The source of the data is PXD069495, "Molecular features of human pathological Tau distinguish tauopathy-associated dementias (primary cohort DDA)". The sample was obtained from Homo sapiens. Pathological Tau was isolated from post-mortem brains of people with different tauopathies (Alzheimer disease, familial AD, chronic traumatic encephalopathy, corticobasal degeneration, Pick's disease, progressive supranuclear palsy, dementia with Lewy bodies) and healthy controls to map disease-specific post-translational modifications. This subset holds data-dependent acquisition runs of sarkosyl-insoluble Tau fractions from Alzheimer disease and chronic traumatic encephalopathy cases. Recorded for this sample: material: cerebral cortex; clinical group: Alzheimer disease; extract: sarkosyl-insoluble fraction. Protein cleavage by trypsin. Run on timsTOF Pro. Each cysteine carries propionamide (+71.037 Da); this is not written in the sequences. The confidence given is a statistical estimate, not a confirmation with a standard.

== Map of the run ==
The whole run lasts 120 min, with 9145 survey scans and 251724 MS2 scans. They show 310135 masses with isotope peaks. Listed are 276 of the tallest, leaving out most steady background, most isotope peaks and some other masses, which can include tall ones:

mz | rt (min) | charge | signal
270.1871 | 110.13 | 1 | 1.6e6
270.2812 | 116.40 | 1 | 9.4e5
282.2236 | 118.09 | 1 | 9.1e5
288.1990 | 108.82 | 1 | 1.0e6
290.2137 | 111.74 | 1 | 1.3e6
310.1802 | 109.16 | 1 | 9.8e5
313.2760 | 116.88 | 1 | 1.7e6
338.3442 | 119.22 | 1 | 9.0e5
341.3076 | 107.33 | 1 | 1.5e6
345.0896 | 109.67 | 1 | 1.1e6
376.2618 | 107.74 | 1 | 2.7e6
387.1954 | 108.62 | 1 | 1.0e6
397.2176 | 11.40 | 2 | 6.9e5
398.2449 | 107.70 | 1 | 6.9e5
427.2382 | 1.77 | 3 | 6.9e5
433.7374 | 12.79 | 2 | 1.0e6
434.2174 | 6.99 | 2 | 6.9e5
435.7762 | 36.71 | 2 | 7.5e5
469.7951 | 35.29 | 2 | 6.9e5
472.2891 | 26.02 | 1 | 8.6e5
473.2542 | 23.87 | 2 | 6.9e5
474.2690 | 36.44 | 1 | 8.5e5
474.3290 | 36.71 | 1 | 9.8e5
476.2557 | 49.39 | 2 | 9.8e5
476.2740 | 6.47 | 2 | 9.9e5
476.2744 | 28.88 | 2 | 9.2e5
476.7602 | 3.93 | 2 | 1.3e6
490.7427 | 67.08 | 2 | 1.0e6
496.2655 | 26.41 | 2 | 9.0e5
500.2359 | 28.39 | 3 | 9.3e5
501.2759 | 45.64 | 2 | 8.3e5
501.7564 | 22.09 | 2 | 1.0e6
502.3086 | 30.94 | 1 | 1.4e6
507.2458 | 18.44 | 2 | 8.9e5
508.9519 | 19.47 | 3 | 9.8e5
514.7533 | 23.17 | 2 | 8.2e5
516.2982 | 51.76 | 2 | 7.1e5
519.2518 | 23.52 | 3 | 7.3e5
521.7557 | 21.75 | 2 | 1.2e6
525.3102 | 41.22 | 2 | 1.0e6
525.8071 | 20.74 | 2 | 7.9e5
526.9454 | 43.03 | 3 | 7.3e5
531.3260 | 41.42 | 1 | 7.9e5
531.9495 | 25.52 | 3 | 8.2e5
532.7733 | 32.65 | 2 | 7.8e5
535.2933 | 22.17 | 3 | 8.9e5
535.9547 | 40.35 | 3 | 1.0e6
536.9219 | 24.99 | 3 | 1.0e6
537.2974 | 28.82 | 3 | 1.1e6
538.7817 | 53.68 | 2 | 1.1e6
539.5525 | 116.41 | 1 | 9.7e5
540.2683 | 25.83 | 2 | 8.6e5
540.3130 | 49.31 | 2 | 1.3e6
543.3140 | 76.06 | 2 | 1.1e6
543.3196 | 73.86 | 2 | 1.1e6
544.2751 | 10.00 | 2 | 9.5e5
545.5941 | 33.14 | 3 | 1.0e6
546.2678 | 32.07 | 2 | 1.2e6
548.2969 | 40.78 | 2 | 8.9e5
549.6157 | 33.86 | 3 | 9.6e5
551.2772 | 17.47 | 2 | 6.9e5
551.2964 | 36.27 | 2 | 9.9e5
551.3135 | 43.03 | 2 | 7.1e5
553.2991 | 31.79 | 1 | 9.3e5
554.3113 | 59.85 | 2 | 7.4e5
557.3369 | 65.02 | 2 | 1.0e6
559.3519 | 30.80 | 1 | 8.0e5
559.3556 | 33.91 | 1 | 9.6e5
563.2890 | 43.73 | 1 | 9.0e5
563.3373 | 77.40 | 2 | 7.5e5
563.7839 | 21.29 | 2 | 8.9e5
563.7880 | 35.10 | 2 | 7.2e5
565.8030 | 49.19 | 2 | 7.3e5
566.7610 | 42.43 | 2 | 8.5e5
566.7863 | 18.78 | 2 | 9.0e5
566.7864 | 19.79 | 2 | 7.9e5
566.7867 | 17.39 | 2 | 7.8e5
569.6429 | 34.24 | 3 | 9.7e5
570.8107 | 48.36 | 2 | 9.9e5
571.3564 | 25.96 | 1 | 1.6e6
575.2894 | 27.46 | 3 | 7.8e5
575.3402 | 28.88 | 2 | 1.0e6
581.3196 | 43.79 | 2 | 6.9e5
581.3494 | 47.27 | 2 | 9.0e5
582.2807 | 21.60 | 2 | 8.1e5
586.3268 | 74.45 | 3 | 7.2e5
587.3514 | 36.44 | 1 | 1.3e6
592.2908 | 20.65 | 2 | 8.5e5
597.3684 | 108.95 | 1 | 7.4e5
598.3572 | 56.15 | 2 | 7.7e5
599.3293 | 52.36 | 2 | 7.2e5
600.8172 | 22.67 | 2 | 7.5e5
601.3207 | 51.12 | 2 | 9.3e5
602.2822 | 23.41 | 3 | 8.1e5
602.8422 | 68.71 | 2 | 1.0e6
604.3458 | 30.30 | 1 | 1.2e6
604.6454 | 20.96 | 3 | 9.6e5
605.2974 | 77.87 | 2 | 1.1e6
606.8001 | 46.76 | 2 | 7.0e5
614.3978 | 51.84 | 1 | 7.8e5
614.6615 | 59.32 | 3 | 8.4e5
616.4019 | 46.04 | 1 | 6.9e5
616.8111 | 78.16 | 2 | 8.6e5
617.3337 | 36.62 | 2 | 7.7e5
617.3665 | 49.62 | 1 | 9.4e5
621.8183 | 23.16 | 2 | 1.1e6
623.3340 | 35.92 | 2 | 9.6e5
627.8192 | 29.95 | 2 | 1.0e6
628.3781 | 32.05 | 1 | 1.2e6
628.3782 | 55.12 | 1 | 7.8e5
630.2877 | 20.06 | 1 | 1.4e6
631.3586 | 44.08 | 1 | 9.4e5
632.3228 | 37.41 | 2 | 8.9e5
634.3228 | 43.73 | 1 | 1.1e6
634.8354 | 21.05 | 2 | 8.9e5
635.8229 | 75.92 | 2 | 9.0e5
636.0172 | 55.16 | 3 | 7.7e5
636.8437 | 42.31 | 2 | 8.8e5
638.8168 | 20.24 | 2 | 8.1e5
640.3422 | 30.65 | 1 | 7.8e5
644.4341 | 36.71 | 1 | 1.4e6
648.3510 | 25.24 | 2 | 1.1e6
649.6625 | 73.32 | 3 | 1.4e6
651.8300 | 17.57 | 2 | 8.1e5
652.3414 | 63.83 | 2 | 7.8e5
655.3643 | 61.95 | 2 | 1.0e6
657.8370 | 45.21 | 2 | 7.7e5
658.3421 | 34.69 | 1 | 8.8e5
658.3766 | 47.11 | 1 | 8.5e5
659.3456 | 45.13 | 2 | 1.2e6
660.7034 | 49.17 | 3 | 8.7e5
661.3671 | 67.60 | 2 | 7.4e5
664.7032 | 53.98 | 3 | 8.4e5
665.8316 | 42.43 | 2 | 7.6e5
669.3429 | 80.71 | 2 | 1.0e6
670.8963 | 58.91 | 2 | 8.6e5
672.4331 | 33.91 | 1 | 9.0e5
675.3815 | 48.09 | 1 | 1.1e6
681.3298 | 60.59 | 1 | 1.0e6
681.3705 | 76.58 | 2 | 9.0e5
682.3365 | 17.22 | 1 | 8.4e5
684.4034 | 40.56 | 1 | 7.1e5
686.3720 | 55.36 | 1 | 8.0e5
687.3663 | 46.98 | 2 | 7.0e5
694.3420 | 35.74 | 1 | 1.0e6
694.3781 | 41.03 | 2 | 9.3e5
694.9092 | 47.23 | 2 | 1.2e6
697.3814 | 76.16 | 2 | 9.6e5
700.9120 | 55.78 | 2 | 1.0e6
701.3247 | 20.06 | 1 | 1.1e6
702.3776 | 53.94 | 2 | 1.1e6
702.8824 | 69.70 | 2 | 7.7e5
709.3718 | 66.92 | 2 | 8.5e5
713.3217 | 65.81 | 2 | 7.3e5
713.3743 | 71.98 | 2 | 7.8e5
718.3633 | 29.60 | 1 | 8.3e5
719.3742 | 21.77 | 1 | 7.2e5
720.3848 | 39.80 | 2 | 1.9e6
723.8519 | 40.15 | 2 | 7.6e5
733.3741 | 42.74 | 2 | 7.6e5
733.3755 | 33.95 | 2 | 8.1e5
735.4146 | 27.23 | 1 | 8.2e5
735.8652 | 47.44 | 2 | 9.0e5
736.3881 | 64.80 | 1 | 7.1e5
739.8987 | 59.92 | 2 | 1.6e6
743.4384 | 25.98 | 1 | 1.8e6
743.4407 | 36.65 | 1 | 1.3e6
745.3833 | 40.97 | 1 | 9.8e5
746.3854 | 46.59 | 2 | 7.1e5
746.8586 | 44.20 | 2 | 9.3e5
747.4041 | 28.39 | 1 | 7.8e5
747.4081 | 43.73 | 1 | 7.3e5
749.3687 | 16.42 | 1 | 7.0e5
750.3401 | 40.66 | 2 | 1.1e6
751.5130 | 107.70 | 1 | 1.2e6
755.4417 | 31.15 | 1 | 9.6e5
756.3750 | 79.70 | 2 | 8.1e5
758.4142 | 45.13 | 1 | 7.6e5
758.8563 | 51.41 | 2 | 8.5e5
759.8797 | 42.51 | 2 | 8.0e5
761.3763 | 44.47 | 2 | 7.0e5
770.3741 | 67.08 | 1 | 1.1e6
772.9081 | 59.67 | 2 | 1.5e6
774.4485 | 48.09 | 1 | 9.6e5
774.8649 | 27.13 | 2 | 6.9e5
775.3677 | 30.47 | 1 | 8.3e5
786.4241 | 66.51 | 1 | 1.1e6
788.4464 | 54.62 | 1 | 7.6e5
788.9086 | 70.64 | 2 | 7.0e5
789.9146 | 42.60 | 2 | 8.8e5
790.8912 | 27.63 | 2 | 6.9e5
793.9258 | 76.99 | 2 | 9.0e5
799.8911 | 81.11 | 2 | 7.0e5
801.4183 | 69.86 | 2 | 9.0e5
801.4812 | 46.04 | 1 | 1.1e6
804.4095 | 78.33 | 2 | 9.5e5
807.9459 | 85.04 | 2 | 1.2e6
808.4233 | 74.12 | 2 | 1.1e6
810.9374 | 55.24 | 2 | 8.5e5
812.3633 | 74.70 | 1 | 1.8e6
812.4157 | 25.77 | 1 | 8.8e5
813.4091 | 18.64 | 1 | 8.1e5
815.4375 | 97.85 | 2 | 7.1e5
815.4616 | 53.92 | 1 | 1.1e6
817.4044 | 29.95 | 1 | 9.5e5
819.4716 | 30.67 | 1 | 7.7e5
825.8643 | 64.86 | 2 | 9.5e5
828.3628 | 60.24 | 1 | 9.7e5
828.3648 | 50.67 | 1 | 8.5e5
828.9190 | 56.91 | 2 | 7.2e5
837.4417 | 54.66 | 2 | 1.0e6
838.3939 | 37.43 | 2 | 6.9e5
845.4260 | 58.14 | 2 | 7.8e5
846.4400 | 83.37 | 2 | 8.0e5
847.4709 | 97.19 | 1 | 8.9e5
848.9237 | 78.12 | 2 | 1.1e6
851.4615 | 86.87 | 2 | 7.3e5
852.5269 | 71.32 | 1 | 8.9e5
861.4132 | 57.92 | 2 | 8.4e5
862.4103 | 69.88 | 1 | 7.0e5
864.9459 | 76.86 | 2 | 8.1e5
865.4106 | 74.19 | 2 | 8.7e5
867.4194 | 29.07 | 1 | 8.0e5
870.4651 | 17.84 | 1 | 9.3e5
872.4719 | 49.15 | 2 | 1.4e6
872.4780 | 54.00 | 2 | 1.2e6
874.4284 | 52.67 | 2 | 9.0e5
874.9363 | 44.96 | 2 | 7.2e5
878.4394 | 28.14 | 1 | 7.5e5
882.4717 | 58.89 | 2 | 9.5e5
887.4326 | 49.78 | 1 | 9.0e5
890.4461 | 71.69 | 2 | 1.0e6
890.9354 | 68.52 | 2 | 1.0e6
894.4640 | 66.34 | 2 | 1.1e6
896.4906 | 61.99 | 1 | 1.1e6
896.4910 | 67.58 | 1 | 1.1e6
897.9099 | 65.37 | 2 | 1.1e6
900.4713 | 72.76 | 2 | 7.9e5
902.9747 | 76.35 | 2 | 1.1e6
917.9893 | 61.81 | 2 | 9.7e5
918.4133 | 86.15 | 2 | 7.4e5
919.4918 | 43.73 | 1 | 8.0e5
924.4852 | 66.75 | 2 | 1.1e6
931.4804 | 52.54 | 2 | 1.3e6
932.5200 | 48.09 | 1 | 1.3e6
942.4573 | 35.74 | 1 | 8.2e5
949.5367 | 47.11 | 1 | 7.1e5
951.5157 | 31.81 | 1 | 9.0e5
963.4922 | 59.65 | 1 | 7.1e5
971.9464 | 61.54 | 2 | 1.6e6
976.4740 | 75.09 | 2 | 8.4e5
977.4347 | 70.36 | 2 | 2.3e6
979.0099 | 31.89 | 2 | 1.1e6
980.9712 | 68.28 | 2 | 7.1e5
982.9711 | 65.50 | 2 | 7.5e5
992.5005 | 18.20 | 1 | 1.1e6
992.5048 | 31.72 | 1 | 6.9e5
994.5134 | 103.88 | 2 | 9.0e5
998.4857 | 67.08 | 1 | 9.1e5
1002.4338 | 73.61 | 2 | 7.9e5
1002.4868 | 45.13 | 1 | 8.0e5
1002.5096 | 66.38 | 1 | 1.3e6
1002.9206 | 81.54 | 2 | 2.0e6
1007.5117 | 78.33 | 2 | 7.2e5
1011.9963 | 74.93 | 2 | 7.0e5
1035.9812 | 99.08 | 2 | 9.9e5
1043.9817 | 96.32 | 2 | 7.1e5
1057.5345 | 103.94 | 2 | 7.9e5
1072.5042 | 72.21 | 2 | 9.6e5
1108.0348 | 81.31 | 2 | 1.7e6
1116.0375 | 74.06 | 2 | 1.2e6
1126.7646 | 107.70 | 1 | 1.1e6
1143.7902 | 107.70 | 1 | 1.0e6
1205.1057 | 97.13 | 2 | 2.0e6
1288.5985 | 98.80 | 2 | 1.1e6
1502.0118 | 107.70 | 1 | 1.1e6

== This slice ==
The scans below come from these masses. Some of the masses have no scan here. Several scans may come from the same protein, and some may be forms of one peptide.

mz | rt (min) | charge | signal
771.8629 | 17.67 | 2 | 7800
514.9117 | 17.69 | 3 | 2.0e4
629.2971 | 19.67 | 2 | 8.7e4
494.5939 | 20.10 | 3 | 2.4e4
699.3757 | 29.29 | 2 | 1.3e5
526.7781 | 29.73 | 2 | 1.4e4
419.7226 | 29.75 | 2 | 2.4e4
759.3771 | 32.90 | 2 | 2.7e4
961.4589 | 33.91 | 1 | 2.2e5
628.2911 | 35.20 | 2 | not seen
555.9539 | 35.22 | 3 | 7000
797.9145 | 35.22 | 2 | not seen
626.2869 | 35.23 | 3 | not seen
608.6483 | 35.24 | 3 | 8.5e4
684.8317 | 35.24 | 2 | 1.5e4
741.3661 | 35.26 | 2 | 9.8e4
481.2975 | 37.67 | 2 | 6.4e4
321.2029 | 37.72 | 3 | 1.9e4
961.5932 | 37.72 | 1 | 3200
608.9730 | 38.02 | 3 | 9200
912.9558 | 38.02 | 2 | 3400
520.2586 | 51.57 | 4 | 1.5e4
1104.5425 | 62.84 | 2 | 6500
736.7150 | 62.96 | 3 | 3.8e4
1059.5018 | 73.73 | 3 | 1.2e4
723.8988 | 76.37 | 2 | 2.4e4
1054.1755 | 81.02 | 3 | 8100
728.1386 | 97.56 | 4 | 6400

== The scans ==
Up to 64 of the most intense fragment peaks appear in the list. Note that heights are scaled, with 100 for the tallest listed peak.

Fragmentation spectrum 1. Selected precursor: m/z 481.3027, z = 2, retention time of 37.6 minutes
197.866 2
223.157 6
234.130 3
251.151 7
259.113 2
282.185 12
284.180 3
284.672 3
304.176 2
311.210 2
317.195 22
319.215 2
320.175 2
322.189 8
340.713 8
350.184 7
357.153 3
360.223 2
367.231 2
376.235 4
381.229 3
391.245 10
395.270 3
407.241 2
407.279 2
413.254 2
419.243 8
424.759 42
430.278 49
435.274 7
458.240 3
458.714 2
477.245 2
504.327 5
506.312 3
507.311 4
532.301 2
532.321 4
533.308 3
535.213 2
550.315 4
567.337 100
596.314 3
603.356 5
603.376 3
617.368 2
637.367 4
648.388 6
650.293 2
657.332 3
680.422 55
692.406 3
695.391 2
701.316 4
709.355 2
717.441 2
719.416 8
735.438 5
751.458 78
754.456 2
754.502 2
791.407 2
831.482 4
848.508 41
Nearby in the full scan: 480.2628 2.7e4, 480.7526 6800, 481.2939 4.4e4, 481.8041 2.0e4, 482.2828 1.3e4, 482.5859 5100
Peptide: LPALHIAAR (prob. 99%)
Protein: Ankyrin-2 (ANK2, Q01484) (or a close relative)
Fragment annotation:
m/z 567.337: y5
m/z 751.458: y7
m/z 680.422: y6
m/z 430.278: y4
m/z 424.759: y8++
m/z 848.508: y8
m/z 317.195: y3
m/z 282.185: b3
m/z 340.713: y6++
m/z 419.243: int. PALH
m/z 322.189: int. ALH
m/z 251.151: int. LH
m/z 435.274: int. ALHI
m/z 223.157: int. LH-CO
m/z 504.327: a5
m/z 376.235: y7++
m/z 550.315: y5-NH3
m/z 831.482: y8-NH3
m/z 532.321: b5
m/z 395.270: b4
m/z 413.254: y4-NH3

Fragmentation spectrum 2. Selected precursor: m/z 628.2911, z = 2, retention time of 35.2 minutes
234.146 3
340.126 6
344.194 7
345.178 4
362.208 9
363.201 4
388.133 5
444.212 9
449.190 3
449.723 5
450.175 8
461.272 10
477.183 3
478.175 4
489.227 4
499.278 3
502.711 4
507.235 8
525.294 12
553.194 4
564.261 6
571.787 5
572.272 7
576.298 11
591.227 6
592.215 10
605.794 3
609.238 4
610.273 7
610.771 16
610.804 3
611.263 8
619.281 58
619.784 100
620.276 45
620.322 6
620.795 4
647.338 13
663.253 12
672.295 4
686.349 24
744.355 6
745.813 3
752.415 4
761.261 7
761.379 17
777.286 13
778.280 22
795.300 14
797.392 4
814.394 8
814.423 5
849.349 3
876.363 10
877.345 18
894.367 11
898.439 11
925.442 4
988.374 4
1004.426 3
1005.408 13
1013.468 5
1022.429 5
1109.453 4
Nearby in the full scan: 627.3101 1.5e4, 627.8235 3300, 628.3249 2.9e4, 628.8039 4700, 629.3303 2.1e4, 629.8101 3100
Peptide: QNDHNADVQSK (prob. 99%)
Protein: Ankyrin-2 (ANK2, Q01484)
Fragment annotation:
m/z 619.281: parent-H2O++
m/z 778.280: b7-NH3
m/z 877.345: b8-NH3
m/z 761.379: y7
m/z 795.300: b7
m/z 777.286: b7-H2O
m/z 1005.408: b9-NH3
m/z 647.338: y6
m/z 663.253: b6-NH3
m/z 576.298: y5
m/z 898.439: y8
m/z 894.367: b8
m/z 592.215: b5-NH3
m/z 876.363: b8-H2O
m/z 461.272: y4
m/z 362.208: y3
m/z 507.235: y9++
m/z 344.194: y3-H2O
m/z 744.355: y7-NH3
m/z 340.126: b3-H2O
m/z 564.261: y10++
m/z 591.227: b5-H2O
m/z 449.723: y8++
m/z 1013.468: y9
m/z 1022.429: b9
m/z 345.178: y3-NH3
m/z 502.711: b9-H2O++
m/z 1109.453: b10
m/z 609.238: b5
m/z 478.175: b4-NH3
m/z 1004.426: b9-H2O
m/z 234.146: y2
m/z 477.183: b4-H2O

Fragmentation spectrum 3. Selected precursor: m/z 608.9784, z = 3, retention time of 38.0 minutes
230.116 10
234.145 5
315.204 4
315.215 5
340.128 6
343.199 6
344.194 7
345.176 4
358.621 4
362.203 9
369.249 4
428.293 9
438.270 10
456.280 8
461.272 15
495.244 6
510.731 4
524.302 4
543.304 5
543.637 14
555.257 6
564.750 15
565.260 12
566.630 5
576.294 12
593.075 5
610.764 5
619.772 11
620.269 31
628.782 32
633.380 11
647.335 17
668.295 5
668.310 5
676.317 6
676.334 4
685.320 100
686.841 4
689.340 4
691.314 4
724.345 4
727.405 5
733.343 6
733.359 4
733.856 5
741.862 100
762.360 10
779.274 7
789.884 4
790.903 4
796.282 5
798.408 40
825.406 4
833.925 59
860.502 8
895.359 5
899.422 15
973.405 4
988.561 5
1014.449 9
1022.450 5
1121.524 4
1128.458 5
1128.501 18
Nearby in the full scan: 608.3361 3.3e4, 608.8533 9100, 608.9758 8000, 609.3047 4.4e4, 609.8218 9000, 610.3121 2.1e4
Compared with scan 2, the neutral mass is about 569.35 Da heavier. The peaks in common include that scan's y2, y3, y4, y5 and y6.
Peptide: SAALLLQNDHN(+0.98)ADVQSK (prob. 99%)
Protein: Ankyrin-2 (ANK2, Q01484)
Fragment annotation:
m/z 685.320: y12++
m/z 741.862: y13++
m/z 833.925: y15++
m/z 798.408: y14++
m/z 628.782: y11++
m/z 620.269: y11-NH3++
m/z 1128.501: y10
m/z 647.335: y6
m/z 461.272: y4
m/z 899.422: y8
m/z 564.750: y10++
m/z 576.294: y5
m/z 619.772: y11-H2O++
m/z 230.116: b3
m/z 438.270: b5-H2O
m/z 762.360: y7
m/z 1014.449: y9
m/z 362.203: y3
m/z 456.280: b5
m/z 344.194: y3-H2O
m/z 343.199: b4
m/z 733.343: y13-NH3++
m/z 676.317: y12-H2O++
m/z 234.145: y2
m/z 315.204: a4
m/z 789.884: y14-NH3++
m/z 825.406: y15-NH3++
m/z 369.249: int. AALL
m/z 345.176: y3-NH3

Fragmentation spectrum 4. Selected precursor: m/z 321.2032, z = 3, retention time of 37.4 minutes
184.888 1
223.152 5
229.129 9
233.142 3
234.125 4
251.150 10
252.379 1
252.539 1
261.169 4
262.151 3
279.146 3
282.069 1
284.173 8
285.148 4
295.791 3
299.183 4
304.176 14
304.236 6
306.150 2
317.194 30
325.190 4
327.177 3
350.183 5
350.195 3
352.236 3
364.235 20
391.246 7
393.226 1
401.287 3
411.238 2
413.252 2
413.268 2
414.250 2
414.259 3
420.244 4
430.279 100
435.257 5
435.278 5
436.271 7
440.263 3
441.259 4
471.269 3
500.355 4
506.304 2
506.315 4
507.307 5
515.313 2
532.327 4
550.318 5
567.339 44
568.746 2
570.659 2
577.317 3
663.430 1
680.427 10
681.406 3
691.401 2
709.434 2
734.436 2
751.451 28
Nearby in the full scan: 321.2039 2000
The same neutral mass as scan 1, in a different charge state and at about the same time. Shared peaks include scan 1's b5, y3, y4, y5, y6 and y7.
Peptide: LPALHIAAR (prob. 99%)
Protein: Ankyrin-2 (ANK2, Q01484) (or a close relative)
Fragment annotation:
m/z 430.279: y4
m/z 567.339: y5
m/z 317.194: y3
m/z 751.451: y7
m/z 364.235: int. LHI
m/z 680.427: y6
m/z 251.150: int. LH
m/z 229.129: y2-NH3
m/z 284.173: y5++
m/z 550.318: y5-NH3
m/z 299.183: y3-H2O
m/z 532.327: b5
m/z 413.252: y4-NH3
m/z 734.436: y7-NH3
m/z 393.226: int. HIAA

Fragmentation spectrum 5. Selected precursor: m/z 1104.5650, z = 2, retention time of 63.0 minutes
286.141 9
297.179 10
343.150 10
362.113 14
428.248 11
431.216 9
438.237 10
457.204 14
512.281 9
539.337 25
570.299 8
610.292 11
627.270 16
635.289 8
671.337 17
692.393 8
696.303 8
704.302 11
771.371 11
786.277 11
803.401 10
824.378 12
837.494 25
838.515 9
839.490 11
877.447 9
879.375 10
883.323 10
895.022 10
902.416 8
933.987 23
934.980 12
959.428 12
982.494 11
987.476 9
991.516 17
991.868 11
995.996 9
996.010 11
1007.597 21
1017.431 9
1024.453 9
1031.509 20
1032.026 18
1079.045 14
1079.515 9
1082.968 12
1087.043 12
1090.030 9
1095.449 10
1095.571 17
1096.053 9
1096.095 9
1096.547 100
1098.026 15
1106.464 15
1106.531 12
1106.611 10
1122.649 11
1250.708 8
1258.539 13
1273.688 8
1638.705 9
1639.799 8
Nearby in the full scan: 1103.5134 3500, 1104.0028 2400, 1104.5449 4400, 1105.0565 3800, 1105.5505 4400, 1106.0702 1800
Peptide: GGIDINTCNQNGLNALHLAAK (prob. 90%)
Protein: Ankyrin-2 (ANK2, Q01484)
Fragment annotation:
m/z 539.337: y5
m/z 837.494: y8
m/z 1007.597: y10
m/z 1031.509: b20++
m/z 1095.571: parent-H2O++
m/z 671.337: b7
m/z 1258.539: b12
m/z 959.428: b9
m/z 982.494: y18-NH3++
m/z 438.237: b5-H2O
m/z 1096.053: parent-NH3++
m/z 987.476: b19-NH3++
m/z 995.996: b19++
m/z 286.141: int. GID
m/z 570.299: b6

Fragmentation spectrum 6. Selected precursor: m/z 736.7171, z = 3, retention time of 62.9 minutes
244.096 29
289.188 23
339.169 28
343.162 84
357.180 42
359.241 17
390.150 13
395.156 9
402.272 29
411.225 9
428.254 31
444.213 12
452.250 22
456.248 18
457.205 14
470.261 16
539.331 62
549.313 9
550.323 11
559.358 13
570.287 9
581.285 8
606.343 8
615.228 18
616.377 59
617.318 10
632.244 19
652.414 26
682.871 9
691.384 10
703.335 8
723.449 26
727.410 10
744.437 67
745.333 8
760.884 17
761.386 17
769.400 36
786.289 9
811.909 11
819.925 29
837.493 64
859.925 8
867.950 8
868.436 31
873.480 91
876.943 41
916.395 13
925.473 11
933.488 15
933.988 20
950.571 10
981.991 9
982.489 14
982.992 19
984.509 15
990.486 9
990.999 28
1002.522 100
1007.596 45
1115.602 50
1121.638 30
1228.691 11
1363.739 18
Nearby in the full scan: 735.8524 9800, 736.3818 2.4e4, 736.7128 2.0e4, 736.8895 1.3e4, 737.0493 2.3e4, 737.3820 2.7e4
Same neutral mass as scan 5, in a different charge state and at about the same time. Recurring here: that scan's b6, y5, y8 and y10.
Peptide: GGIDINTCNQNGLNALHLAAK (prob. 99%)
Protein: Ankyrin-2 (ANK2, Q01484)
Fragment annotation:
m/z 343.162: b4
m/z 837.493: y8
m/z 539.331: y5
m/z 1007.596: y10
m/z 876.943: y16++
m/z 769.400: y14++
m/z 868.436: y16-NH3++
m/z 428.254: a5
m/z 1121.638: y11
m/z 402.272: y4
m/z 819.925: y15++
m/z 990.999: y18++
m/z 723.449: y7
m/z 652.414: y6
m/z 289.188: y3
m/z 933.988: y17++ iso1
m/z 982.992: y18-NH3++ iso1
m/z 1363.739: y13
m/z 456.248: b5
m/z 761.386: y14-NH3++ iso1
m/z 760.884: y14-NH3++
m/z 933.488: y17++
m/z 982.489: y18-NH3++
m/z 950.571: y9
m/z 981.991: y18-H2O++
m/z 570.287: b6
m/z 867.950: y16-H2O++
Probable co-eluting peptide: ENLLEEQGSIALR [z=2] - y3 359.241, b4 470.261, y5 559.358, y6 616.377, y7 744.437, y8 873.480, y9 1002.522, y10 1115.602, y11 1228.691

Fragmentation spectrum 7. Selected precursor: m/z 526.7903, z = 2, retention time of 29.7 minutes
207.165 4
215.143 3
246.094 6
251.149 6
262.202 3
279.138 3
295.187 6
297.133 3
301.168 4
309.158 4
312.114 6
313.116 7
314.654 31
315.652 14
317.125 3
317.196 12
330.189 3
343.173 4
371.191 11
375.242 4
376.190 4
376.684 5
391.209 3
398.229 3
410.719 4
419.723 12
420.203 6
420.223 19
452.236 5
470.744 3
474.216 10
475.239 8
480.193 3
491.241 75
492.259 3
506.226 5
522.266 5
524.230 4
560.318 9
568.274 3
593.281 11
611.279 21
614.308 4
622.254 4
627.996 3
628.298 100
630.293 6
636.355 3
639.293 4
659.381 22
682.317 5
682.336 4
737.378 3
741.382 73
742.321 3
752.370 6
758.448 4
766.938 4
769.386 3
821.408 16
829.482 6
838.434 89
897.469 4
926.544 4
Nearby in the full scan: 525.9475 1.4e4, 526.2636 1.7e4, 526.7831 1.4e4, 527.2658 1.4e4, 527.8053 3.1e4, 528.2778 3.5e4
Peptide: LTPLHCAAR (prob. 99%)
Protein: Ankyrin-2 (ANK2, Q01484) (or a close relative)
Fragment annotation:
m/z 628.298: y5
m/z 838.434: y7
m/z 491.241: y4
m/z 741.382: y6
m/z 314.654: y5++
m/z 611.279: y5-NH3
m/z 821.408: y7-NH3
m/z 317.196: y3
m/z 419.723: y7++
m/z 371.191: y6++
m/z 474.216: y4-NH3
m/z 312.114: int. HC
m/z 215.143: b2

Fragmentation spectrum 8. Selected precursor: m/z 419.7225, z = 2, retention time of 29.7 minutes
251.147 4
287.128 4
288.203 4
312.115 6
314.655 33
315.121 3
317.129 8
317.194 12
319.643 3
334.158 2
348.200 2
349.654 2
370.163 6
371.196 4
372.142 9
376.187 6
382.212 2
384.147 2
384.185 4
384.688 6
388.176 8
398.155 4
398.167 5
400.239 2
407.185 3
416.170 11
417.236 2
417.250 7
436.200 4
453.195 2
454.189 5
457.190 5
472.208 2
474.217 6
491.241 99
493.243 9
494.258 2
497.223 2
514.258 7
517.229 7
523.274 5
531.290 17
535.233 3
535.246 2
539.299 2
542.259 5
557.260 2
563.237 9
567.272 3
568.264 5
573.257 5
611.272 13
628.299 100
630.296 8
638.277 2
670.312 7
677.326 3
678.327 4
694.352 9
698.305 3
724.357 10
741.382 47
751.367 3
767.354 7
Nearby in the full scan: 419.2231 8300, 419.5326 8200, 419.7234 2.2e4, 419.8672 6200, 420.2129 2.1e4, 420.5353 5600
Against scan 7, this peptide measures about 214.14 Da lighter. The two peak together, so the shorter may have broken off the longer in the ion source. Recurring here: scan 7's y3, y4, y5, y5++, y6 and y6++.
Peptide: PLHCAAR (prob. 90%)
Protein: Ankyrin-2 (ANK2, Q01484) (or a close relative)
Fragment annotation:
m/z 628.299: y5
m/z 491.241: y4
m/z 741.382: y6
m/z 314.655: y5++
m/z 611.272: y5-NH3
m/z 317.194: y3
m/z 724.357: y6-NH3
m/z 317.129: int. CAA
m/z 474.217: y4-NH3
m/z 312.115: int. HC
m/z 454.189: int. HCAA
m/z 371.196: y6++
m/z 348.200: b3

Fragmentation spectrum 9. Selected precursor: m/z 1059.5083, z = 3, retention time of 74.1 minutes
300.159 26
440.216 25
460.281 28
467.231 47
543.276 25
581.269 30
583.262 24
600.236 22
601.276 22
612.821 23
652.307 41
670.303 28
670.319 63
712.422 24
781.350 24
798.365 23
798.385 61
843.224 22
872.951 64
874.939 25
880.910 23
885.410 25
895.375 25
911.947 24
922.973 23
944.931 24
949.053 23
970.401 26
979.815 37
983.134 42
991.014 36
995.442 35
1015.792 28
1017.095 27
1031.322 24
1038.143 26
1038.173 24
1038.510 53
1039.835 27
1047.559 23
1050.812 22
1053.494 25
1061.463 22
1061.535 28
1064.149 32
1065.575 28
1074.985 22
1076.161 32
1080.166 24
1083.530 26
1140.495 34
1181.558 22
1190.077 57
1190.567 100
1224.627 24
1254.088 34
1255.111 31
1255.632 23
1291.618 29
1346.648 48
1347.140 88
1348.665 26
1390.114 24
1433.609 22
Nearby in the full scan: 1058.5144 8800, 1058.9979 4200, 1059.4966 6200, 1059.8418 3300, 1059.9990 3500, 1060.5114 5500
Peptide: EGANINAQSQNGFTPLYM(+15.99)AAQEN(+0.98)HIDVVK (prob. 35%) / EGANINAQSQNGFTPLYM(+15.99)AAQ(+0.98)ENHIDVVK (prob. 15%)
The doubt is over which residue is modified.
Protein: Ankyrin-2 (ANK2, Q01484), if the peptide is right
Fragment annotation, taking the likeliest candidate:
m/z 1347.140: y24++ iso1
m/z 670.319: b7
m/z 1190.077: y21++
m/z 1038.510: parent-CH4SO+++ iso1
m/z 1346.648: y24++
m/z 467.231: b5-H2O
m/z 652.307: b7-H2O
m/z 995.442: b10-H2O
m/z 1254.088: y22++
m/z 581.269: b6-H2O
m/z 460.281: y4
m/z 1053.494: parent-H2O+++
m/z 885.410: b9
m/z 1038.173: parent-CH4SO+++
m/z 781.350: b8-NH3
m/z 1224.627: y11
m/z 612.821: y11++
m/z 798.365: b8
m/z 1181.558: y21-NH3++

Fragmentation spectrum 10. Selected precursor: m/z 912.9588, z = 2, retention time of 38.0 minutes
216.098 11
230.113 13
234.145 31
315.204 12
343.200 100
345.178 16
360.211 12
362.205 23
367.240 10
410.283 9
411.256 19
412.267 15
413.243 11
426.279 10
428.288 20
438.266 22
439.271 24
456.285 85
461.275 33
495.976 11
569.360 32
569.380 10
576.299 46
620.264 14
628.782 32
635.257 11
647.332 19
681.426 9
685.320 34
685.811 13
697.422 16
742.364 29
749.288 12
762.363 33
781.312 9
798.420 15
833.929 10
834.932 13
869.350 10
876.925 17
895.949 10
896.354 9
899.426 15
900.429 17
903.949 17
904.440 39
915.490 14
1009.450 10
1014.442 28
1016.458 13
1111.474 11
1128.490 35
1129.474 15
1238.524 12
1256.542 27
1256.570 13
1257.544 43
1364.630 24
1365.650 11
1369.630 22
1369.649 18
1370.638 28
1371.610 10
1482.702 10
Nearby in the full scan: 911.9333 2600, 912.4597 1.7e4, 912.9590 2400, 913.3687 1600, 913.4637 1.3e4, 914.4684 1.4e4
Same neutral mass as scan 3, at another charge and at about the same time. The peaks in common include scan 3's y7, y8, y9, y10, y11++, y12++, y14++ and y15++.
Peptide: SAALLLQNDHN(+0.98)ADVQSK (prob. 99%)
Protein: Ankyrin-2 (ANK2, Q01484)
Fragment annotation:
m/z 343.200: b4
m/z 456.285: b5
m/z 576.299: y5
m/z 904.440: parent-NH3++
m/z 1128.490: y10
m/z 685.320: y12++
m/z 762.363: y7
m/z 461.275: y4
m/z 569.360: b6
m/z 628.782: y11++
m/z 234.145: y2
m/z 1370.638: y12 iso1
m/z 1014.442: y9
m/z 1256.542: y11
m/z 1364.630: b13
m/z 362.205: y3
m/z 438.266: b5-H2O
m/z 1369.630: y12
m/z 428.288: a5
m/z 647.332: y6
m/z 903.949: parent-H2O++
m/z 900.429: y8 iso1
m/z 345.178: y3-NH3
m/z 697.422: b7
m/z 798.420: y14++
m/z 899.426: y8
m/z 620.264: y11-NH3++
m/z 230.113: b3
m/z 1238.524: y11-H2O
m/z 315.204: a4
m/z 216.098: int. QS
m/z 1111.474: y10-NH3
m/z 833.929: y15++
m/z 1482.702: y13

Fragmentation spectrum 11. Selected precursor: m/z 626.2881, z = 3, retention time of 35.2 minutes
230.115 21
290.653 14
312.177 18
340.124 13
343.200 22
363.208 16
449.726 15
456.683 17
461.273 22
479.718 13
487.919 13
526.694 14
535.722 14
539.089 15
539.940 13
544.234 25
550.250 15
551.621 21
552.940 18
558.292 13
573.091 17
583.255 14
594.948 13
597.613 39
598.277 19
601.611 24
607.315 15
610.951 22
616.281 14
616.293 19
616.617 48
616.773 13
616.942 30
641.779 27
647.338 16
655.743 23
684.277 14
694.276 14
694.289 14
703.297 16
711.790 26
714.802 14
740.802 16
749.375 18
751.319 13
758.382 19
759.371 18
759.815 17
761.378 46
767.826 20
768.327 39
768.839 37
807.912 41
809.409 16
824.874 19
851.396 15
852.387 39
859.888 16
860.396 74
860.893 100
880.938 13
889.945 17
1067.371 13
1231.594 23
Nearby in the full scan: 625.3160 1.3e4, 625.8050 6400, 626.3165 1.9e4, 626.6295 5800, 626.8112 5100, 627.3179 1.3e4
Peptide: SAALLLQNDHNADVQSK with an iron(III) ion in place of three protons (+52.911 Da) (unlocalised) (prob. 40%)
Protein: Ankyrin-2 (ANK2, Q01484), if the peptide is right
Fragment annotation:
m/z 761.378: y7
m/z 461.273: y4
m/z 343.200: b4
m/z 230.115: b3
m/z 767.826: y13++
m/z 647.338: y6
m/z 859.888: y15++
m/z 449.726: y8++
m/z 558.292: y5-H2O

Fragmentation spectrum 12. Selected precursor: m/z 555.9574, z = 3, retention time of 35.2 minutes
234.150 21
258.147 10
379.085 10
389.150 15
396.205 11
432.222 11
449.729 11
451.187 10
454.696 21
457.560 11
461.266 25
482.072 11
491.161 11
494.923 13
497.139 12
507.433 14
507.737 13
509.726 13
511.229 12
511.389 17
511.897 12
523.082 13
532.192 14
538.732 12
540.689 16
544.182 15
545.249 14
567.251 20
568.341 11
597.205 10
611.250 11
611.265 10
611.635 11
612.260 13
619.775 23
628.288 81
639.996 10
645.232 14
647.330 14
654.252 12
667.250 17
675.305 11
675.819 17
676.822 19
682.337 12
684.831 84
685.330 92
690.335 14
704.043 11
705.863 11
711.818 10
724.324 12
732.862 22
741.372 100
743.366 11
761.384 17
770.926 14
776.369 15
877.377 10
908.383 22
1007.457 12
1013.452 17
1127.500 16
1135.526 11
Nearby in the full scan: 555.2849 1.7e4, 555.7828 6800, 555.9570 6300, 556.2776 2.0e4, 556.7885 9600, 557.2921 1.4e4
Against scan 2, the neutral mass is about 410.28 Da heavier. The peaks in common include that scan's y4, y6, y7, y8++ and y9.
Peptide: ALLLQNDHNADVQSK (prob. 99%)
Protein: Ankyrin-2 (ANK2, Q01484)
Fragment annotation:
m/z 741.372: y13++
m/z 685.330: y12++ iso1
m/z 684.831: y12++
m/z 628.288: y11++
m/z 461.266: y4
m/z 619.775: y11-NH3++
m/z 732.862: y13-NH3++
m/z 675.819: y12-H2O++
m/z 761.384: y7
m/z 1013.452: y9
m/z 1127.500: y10
m/z 647.330: y6
m/z 743.366: y7-H2O
m/z 449.729: y8++

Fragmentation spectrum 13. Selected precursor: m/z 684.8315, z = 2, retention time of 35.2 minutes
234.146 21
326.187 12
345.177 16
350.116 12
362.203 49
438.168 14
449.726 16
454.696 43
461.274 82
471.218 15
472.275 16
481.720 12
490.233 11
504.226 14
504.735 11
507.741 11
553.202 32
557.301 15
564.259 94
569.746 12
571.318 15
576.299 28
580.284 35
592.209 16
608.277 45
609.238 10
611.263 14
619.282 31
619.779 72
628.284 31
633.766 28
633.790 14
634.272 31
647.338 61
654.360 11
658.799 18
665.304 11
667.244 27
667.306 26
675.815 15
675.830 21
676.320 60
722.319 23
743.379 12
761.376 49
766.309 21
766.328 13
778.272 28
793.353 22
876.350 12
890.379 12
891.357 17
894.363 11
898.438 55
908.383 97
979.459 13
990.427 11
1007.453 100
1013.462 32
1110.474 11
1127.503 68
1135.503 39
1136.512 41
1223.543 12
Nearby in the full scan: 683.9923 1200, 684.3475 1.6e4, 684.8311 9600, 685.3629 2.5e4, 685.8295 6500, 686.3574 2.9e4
Against scan 2, the neutral mass is about 113.08 Da heavier. Recurring here: that scan's y4, y5, y6, y7, y8, y8++, y9 and y10++. Shifted by that mass: that scan's b5 to 722.319 (b6 here), b7 to 908.383 (b8 here), b8 to 1007.453 (b9 here), b9 to 1135.503 (b10 here).
Peptide: LQNDHNADVQSK (prob. 99%)
Protein: Ankyrin-2 (ANK2, Q01484)
Fragment annotation:
m/z 1007.453: b9
m/z 908.383: b8
m/z 564.259: y10++
m/z 461.274: y4
m/z 619.779: y11-NH3++
m/z 1127.503: y10
m/z 647.338: y6
m/z 676.320: parent-NH3++
m/z 898.438: y8
m/z 362.203: y3
m/z 761.376: y7
m/z 608.277: b5
m/z 454.696: b8++
m/z 1136.512: b10 iso1
m/z 1135.503: b10
m/z 580.284: a5
m/z 1013.462: y9
m/z 628.284: y11++
m/z 619.282: y11-H2O++
m/z 576.299: y5
m/z 722.319: b6
m/z 793.353: b7
m/z 234.146: y2
m/z 675.830: parent-H2O++
m/z 891.357: b8-NH3
m/z 449.726: y8++
m/z 345.177: y3-NH3
m/z 471.218: b4
m/z 504.226: b9++
m/z 979.459: a9
m/z 890.379: b8-H2O
m/z 1110.474: y10-NH3
m/z 990.427: b9-NH3

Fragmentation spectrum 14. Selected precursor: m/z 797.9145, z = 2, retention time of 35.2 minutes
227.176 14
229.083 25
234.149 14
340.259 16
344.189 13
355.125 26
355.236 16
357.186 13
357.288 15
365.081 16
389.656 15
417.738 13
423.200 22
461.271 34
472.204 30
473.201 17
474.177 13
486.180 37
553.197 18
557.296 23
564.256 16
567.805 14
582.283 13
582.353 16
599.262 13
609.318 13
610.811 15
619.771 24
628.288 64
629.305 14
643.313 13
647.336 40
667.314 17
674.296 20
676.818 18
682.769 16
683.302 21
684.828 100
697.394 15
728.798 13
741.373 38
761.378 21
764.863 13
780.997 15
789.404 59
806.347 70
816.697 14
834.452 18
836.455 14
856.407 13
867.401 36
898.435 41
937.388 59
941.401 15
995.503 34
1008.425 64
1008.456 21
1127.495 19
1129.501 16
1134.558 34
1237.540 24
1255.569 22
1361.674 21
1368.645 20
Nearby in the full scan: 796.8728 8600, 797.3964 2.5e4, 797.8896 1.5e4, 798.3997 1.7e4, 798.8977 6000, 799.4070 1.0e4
Compared with scan 12, the neutral mass is about 71.04 Da lighter. The peaks in common include that scan's y4, y6, y7, y10, y11++, y12++ and y13++.
Peptide: LLLQNDHNADVQSK (prob. 99%)
Protein: Ankyrin-2 (ANK2, Q01484)
Fragment annotation:
m/z 684.828: y12++
m/z 628.288: y11++
m/z 789.404: parent-NH3++
m/z 898.435: y8
m/z 647.336: y6
m/z 741.373: y13++
m/z 461.271: y4
m/z 1134.558: b10
m/z 619.771: y11-NH3++
m/z 1237.540: y11-H2O
m/z 1255.569: y11
m/z 761.378: y7
m/z 1361.674: b12
m/z 1368.645: y12
m/z 1127.495: y10
m/z 834.452: b7
m/z 355.236: int. LLQ
m/z 340.259: b3
m/z 564.256: y10++
m/z 582.353: b5
m/z 697.394: b6
m/z 234.149: y2
m/z 227.176: b2
m/z 344.189: y3-H2O

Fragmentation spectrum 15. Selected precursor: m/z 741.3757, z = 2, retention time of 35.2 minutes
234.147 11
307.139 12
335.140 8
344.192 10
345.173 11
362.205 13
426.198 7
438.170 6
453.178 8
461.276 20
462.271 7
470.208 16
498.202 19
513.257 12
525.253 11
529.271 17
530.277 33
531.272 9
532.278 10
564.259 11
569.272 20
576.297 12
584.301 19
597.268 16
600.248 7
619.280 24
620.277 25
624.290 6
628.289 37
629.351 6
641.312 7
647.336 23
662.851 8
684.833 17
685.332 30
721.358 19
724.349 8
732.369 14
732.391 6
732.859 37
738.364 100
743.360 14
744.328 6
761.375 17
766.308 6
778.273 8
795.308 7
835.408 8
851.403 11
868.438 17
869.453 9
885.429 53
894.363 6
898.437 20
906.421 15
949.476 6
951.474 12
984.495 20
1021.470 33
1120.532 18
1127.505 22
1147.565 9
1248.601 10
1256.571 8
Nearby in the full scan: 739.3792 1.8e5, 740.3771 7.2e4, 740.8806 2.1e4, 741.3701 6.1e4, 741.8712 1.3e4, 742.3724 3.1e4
Relative to scan 14, the neutral mass is about 113.08 Da lighter. The peaks in common include that scan's y4, y6, y7, y8, y10, y10++, y11++ and y12++. Moved by the same mass: that scan's b7 to 721.358 (b6 here), b10 to 1021.470 (b9 here), b12 to 1248.601 (b11 here).
Peptide: LLQNDHNADVQSK (prob. 99%)
Protein: Ankyrin-2 (ANK2, Q01484)
Fragment annotation:
m/z 732.859: parent-NH3++
m/z 628.289: y11++
m/z 1021.470: b9
m/z 619.280: y11-H2O++
m/z 647.336: y6
m/z 1127.505: y10
m/z 898.437: y8
m/z 461.276: y4
m/z 721.358: b6
m/z 584.301: b5
m/z 1120.532: b10
m/z 684.833: y12++
m/z 761.375: y7
m/z 732.369: parent-H2O++
m/z 743.360: y7-H2O
m/z 362.205: y3
m/z 576.297: y5
m/z 564.259: y10++
m/z 234.147: y2
m/z 345.173: y3-NH3
m/z 344.192: y3-H2O
m/z 1248.601: b11
m/z 835.408: b7

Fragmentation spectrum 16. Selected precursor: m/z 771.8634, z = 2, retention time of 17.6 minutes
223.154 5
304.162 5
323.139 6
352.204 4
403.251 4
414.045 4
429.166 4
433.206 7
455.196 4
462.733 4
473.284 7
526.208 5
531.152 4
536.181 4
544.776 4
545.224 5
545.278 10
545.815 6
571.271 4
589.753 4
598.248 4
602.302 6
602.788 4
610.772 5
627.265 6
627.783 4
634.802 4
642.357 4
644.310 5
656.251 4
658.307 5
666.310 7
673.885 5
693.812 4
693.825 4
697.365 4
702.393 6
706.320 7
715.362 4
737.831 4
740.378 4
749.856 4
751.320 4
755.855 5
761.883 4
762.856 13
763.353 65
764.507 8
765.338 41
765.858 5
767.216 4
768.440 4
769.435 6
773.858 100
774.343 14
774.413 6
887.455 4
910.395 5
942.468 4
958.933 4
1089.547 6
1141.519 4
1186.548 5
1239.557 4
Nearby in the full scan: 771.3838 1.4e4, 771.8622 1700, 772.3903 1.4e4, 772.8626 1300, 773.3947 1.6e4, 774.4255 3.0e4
Peptide: NPQDEQERIEER (prob. 90%)
Protein: a variant or close relative of Ankyrin-2 (ANK2, Q01484)
Fragment annotation:
m/z 763.353: parent-NH3++
m/z 762.856: parent-H2O++
m/z 433.206: y3
m/z 666.310: y10++
m/z 706.320: y11-NH3++
m/z 323.139: b3-NH3
m/z 702.393: y5
m/z 304.162: y2
m/z 1186.548: y9-NH3
m/z 544.776: y8++
m/z 455.196: b4
m/z 942.468: y7-NH3
m/z 1239.557: b10
m/z 598.248: int. PQDEQ

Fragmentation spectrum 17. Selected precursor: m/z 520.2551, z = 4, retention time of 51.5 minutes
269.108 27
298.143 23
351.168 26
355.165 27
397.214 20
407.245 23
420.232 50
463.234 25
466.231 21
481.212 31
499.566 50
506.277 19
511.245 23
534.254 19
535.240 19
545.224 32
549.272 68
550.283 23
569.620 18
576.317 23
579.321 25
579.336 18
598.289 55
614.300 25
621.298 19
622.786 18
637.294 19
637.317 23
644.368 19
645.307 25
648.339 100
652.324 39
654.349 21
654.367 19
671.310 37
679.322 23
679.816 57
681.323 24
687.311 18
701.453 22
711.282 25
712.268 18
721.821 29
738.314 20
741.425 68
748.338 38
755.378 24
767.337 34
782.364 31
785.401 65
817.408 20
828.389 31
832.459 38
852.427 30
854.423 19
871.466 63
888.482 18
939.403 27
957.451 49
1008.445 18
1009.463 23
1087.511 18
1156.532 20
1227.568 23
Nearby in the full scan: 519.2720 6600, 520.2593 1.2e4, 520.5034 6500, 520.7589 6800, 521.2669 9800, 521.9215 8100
Peptide: N(+0.98)GLSPLHMAAQGDHVECVK (prob. 60%) / NGLSPLHMAAQGDHVECVK at M+1 (prob. 30%)
The extra dalton could be deamidation or an isotope peak.
Protein: Ankyrin-2 (ANK2, Q01484)
Fragment annotation, taking the likeliest candidate:
m/z 648.339: y5
m/z 549.272: y4
m/z 785.401: y6
m/z 679.816: y12++
m/z 598.289: y16+++
m/z 420.232: y3
m/z 957.451: y8
m/z 748.338: y13++
m/z 671.310: y12-NH3++
m/z 355.165: b4-H2O
m/z 614.300: y11++
m/z 1227.568: y11
m/z 550.283: int. PLHMA
m/z 1156.532: y10
m/z 534.254: y9-H2O++

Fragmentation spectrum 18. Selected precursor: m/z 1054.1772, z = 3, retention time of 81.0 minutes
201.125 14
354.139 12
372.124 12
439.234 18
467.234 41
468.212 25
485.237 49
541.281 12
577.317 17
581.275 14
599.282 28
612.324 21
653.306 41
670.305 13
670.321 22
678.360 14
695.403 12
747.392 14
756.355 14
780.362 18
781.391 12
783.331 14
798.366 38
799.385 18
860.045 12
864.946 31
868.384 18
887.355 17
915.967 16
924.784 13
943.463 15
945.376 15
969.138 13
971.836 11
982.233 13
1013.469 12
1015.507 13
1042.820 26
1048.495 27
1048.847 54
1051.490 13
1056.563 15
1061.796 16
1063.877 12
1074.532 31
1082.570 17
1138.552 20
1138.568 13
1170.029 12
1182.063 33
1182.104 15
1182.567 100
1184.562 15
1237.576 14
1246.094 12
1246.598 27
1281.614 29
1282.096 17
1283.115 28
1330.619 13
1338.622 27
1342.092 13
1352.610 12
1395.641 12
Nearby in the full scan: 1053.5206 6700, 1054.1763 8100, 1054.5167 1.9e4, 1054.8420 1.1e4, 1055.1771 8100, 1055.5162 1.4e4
Peptide: EGANINAQSQN(+0.98)GFTPLYMAAQENHIDVVK (prob. 35%)
Protein: Ankyrin-2 (ANK2, Q01484), if the peptide is right
Fragment annotation:
m/z 485.237: b5
m/z 467.234: b5-H2O
m/z 798.366: b8
m/z 1182.063: y21++
m/z 1074.532: y19++
m/z 1281.614: y23++
m/z 599.282: b6
m/z 1246.598: y22++ iso1
m/z 1048.495: parent-NH3+++
m/z 1338.622: y24++
m/z 468.212: b5-NH3
m/z 670.321: b7
m/z 612.324: y11++
m/z 1138.552: y20++
m/z 780.362: b8-H2O
m/z 868.384: b9-NH3
m/z 581.275: b6-H2O
m/z 1237.576: y22-NH3++
m/z 1342.092: b25-H2O++
m/z 1246.094: y22++
m/z 541.281: y9++
m/z 354.139: b4-H2O
m/z 1013.469: b10

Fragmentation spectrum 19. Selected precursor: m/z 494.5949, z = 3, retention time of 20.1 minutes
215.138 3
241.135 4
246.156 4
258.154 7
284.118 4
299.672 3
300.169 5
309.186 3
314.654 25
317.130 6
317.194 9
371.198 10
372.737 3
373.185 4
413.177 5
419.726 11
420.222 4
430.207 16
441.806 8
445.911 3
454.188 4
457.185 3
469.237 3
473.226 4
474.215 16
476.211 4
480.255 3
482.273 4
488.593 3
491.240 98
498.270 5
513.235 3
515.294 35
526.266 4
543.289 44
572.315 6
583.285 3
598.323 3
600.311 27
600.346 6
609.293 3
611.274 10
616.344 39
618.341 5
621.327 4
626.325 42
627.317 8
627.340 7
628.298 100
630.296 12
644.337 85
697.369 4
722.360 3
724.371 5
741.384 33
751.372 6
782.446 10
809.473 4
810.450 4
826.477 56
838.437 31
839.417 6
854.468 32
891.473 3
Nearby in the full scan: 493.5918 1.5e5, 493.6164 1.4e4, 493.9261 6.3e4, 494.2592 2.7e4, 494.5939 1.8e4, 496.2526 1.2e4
Against scan 7, this peptide measures about 429.20 Da heavier. The peaks in common include scan 7's y3, y4, y5, y5++, y7 and y7++. Moved by the same mass: that scan's b2 to 644.337 (b6 here).
Peptide: TRDGLTPLHCAAR (prob. 99%)
Protein: Ankyrin-2 (ANK2, Q01484)
Fragment annotation:
m/z 628.298: y5
m/z 491.240: y4
m/z 644.337: b6
m/z 826.477: a8
m/z 543.289: b5
m/z 626.325: b6-H2O
m/z 616.344: a6
m/z 515.294: a5
m/z 741.384: b7
m/z 854.468: b8
m/z 838.437: y7
m/z 314.654: y5++
m/z 430.207: b4
m/z 474.215: y4-NH3
m/z 419.726: y7++
m/z 371.198: b7++
m/z 611.274: y5-NH3
m/z 317.194: y3
m/z 627.317: b6-NH3
m/z 258.154: b2
m/z 317.130: int. CAA
m/z 413.177: b4-NH3
m/z 300.169: y3-NH3
m/z 724.371: b7-NH3
m/z 473.226: y4-H2O
m/z 373.185: b3
m/z 246.156: y2
m/z 454.188: int. HCAA
m/z 526.266: b5-NH3
m/z 583.285: b10++
m/z 215.138: int. LT
m/z 488.593: parent-H2O+++

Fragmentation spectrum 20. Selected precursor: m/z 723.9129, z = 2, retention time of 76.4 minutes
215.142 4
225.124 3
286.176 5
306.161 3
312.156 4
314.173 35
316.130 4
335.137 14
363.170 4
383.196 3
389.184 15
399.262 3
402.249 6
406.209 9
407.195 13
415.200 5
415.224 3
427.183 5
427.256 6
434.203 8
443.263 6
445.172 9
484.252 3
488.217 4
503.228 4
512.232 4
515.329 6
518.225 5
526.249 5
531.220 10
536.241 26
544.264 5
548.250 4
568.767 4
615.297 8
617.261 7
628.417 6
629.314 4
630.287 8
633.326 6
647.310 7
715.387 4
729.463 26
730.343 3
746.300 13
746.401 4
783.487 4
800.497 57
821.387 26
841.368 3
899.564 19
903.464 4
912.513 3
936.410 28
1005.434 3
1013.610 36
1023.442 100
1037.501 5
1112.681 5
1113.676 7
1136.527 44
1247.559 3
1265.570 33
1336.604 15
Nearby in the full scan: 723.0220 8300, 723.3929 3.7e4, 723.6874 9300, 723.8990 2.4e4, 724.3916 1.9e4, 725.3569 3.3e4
Peptide: YGNVNVATLLLNR (prob. 99%)
Protein: Ankyrin-2 (ANK2, Q01484)
Fragment annotation:
m/z 800.497: y7
m/z 1013.610: y9
m/z 729.463: y6
m/z 899.564: y8
m/z 335.137: b3
m/z 531.220: b5-NH3
m/z 406.209: a4
m/z 434.203: b4
m/z 630.287: b6-NH3
m/z 647.310: b6
m/z 1113.676: y10 iso1
m/z 515.329: y4
m/z 628.417: y5
m/z 402.249: y3
m/z 1112.681: y10
m/z 286.176: int. ATL
m/z 629.314: b6-H2O
m/z 548.250: b5
m/z 715.387: parent-NH3++
m/z 783.487: y7-NH3
m/z 399.262: int. ATLL

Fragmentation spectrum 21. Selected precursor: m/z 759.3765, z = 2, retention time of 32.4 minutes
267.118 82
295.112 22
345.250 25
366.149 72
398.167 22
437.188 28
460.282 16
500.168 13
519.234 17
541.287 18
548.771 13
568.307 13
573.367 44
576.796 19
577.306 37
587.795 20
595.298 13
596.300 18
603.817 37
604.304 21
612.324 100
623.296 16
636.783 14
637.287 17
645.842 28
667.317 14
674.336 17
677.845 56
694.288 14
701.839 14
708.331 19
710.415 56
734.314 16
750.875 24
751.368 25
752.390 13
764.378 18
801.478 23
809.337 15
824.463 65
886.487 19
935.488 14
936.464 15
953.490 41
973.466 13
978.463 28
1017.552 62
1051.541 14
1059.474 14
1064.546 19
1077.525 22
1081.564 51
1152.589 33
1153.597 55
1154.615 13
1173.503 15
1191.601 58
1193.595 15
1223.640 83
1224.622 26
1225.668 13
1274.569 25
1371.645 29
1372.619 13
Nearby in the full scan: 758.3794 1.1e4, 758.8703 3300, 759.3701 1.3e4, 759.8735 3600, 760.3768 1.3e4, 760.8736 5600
Peptide: YMAAQENHIDVVK (prob. 99%)
Protein: Ankyrin-2 (ANK2, Q01484)
Fragment annotation:
m/z 612.324: y11++
m/z 1223.640: y11
m/z 267.118: a2
m/z 366.149: b3
m/z 824.463: y7
m/z 677.845: y12++
m/z 710.415: y6
m/z 1081.564: y9
m/z 573.367: y5
m/z 603.817: y11-NH3++
m/z 1152.589: y10
m/z 1371.645: b12
m/z 437.188: b4
m/z 345.250: y3
m/z 295.112: b2
m/z 1064.546: y9-NH3
m/z 541.287: y9++
m/z 637.287: b11++ iso1
m/z 460.282: y4
m/z 1173.503: b10
m/z 935.488: y8-H2O
m/z 636.783: b11++
m/z 694.288: b6

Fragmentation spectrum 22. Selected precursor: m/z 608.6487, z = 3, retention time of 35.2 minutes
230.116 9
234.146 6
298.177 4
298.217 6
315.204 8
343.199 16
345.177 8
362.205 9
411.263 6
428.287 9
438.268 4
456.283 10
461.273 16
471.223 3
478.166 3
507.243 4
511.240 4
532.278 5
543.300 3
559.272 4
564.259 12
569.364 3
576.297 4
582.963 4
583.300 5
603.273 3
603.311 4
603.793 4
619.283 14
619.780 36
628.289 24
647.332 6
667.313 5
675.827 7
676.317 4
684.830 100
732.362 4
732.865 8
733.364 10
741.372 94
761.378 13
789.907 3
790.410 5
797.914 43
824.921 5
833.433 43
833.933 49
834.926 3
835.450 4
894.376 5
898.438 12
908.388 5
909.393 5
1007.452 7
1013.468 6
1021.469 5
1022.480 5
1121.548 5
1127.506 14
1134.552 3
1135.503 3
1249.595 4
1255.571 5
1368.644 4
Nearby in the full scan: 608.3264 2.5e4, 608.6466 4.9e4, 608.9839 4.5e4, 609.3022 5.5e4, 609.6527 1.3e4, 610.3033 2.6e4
Against scan 10, this peptide measures about 0.98 Da lighter. Recurring here: that scan's b4, b5, b6, y2, y3, y4, y5 and y6. Shifted by that mass: scan 10's y7 to 761.378, y8 to 898.438, y9 to 1013.468, y10 to 1127.506, y11 to 1255.571.
Peptide: SAALLLQNDHNADVQSK (prob. 99%)
Protein: Ankyrin-2 (ANK2, Q01484)
Fragment annotation:
m/z 684.830: y12++
m/z 741.372: y13++
m/z 833.933: y15++ iso1
m/z 833.433: y15++
m/z 797.914: y14++
m/z 619.780: y11-NH3++
m/z 628.289: y11++
m/z 343.199: b4
m/z 461.273: y4
m/z 1127.506: y10
m/z 619.283: y11-H2O++
m/z 761.378: y7
m/z 564.259: y10++
m/z 898.438: y8
m/z 456.283: b5
m/z 733.364: y13-NH3++ iso1
m/z 230.116: b3
m/z 428.287: a5
m/z 362.205: y3
m/z 732.865: y13-NH3++
m/z 345.177: y3-NH3
m/z 315.204: a4
m/z 675.827: y12-H2O++
m/z 1013.468: y9
m/z 234.146: y2
m/z 647.332: y6
m/z 1255.571: y11
m/z 532.278: b10++
m/z 824.921: y15-NH3++
m/z 676.317: y12-NH3++
m/z 732.362: y13-H2O++
m/z 559.272: y5-NH3
m/z 1368.644: y12
m/z 576.297: y5
m/z 438.268: b5-H2O
m/z 507.243: y9++
m/z 569.364: b6
m/z 471.223: int. LQND

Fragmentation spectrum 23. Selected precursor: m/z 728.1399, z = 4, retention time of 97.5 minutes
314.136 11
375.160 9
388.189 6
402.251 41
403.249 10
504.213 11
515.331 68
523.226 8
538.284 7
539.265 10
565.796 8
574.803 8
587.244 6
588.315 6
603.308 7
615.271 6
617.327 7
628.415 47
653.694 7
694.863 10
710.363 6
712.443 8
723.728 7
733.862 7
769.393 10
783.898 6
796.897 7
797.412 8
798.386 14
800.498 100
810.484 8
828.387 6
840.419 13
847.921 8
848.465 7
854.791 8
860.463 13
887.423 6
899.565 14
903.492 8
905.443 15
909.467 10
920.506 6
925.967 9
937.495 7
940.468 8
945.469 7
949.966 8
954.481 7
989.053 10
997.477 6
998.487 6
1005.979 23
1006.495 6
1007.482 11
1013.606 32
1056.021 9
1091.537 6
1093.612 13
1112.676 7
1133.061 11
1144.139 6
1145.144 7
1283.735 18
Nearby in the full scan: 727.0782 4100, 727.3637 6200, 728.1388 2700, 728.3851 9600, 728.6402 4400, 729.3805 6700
Compared with scan 20, this peptide measures about 1462.72 Da heavier. Shared peaks include that scan's y3, y4, y5, y7, y8, y9 and y10.
Peptide: TTESGFTPLHIAAHYGNVNVATLLLNR (prob. 90%)
Protein: Ankyrin-2 (ANK2, Q01484)
Fragment annotation:
m/z 800.498: y7
m/z 515.331: y4
m/z 628.415: y5
m/z 402.251: y3
m/z 1013.606: y9
m/z 1005.979: b19++
m/z 1283.735: y12
m/z 899.565: y8
m/z 1093.612: y20++
m/z 1133.061: b22-NH3++
m/z 314.136: b3-H2O
m/z 712.443: y6-NH3
m/z 1112.676: y10
m/z 1144.139: y21++
m/z 997.477: b19-NH3++

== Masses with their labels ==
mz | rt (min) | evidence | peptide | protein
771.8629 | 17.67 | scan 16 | NPQDEQERIEER | a variant or close relative of ANK2
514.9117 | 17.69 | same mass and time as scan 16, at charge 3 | NPQDEQERIEER | a variant or close relative of ANK2
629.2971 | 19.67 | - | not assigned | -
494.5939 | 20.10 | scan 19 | TRDGLTPLHCAAR | ANK2
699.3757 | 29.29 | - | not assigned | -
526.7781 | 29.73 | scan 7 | LTPLHCAAR | ANK2 (or a close relative)
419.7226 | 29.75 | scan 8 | PLHCAAR | ANK2 (or a close relative)
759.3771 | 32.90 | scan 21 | YMAAQENHIDVVK | ANK2
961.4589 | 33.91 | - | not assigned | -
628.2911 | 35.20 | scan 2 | QNDHNADVQSK | ANK2
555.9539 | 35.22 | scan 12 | ALLLQNDHNADVQSK | ANK2
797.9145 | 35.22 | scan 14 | LLLQNDHNADVQSK | ANK2
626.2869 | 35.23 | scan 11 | SAALLLQNDHNADVQSK plus an iron(III) ion in place of three protons (+52.911 Da), site not determined (only a guess) | ANK2, if the peptide is right
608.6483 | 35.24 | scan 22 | SAALLLQNDHNADVQSK | ANK2
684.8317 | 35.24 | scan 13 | LQNDHNADVQSK | ANK2
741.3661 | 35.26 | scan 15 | LLQNDHNADVQSK | ANK2
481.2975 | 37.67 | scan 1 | LPALHIAAR | ANK2 (or a close relative)
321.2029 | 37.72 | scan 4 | LPALHIAAR | ANK2 (or a close relative)
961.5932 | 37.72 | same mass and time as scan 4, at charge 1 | LPALHIAAR | ANK2 (or a close relative)
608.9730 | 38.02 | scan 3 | SAALLLQNDHN(+0.98)ADVQSK | ANK2
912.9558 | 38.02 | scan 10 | SAALLLQNDHN(+0.98)ADVQSK | ANK2
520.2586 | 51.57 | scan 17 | N(+0.98)GLSPLHMAAQGDHVECVK (uncertain) | ANK2
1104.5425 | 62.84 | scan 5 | GGIDINTCNQNGLNALHLAAK | ANK2
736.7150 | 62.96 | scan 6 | GGIDINTCNQNGLNALHLAAK | ANK2
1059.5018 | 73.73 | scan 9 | EGANINAQSQNGFTPLYM(+15.99)AAQEN(+0.98)HIDVVK (only a guess) | ANK2, if the peptide is right
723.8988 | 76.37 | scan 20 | YGNVNVATLLLNR | ANK2
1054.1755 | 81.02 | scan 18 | EGANINAQSQN(+0.98)GFTPLYMAAQENHIDVVK (only a guess) | ANK2, if the peptide is right
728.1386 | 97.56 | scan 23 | TTESGFTPLHIAAHYGNVNVATLLLNR | ANK2

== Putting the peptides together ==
- Scans 1, 2, 3, 4, 5, 6, 7, 8, 10, 12, 13, 14, 15, 16, 17, 19, 20, 21, 22 and 23: 16 peptides of Ankyrin-2 (ANK2, Q01484) or of its close relatives. Scans 9, 11 and 18 may belong here too.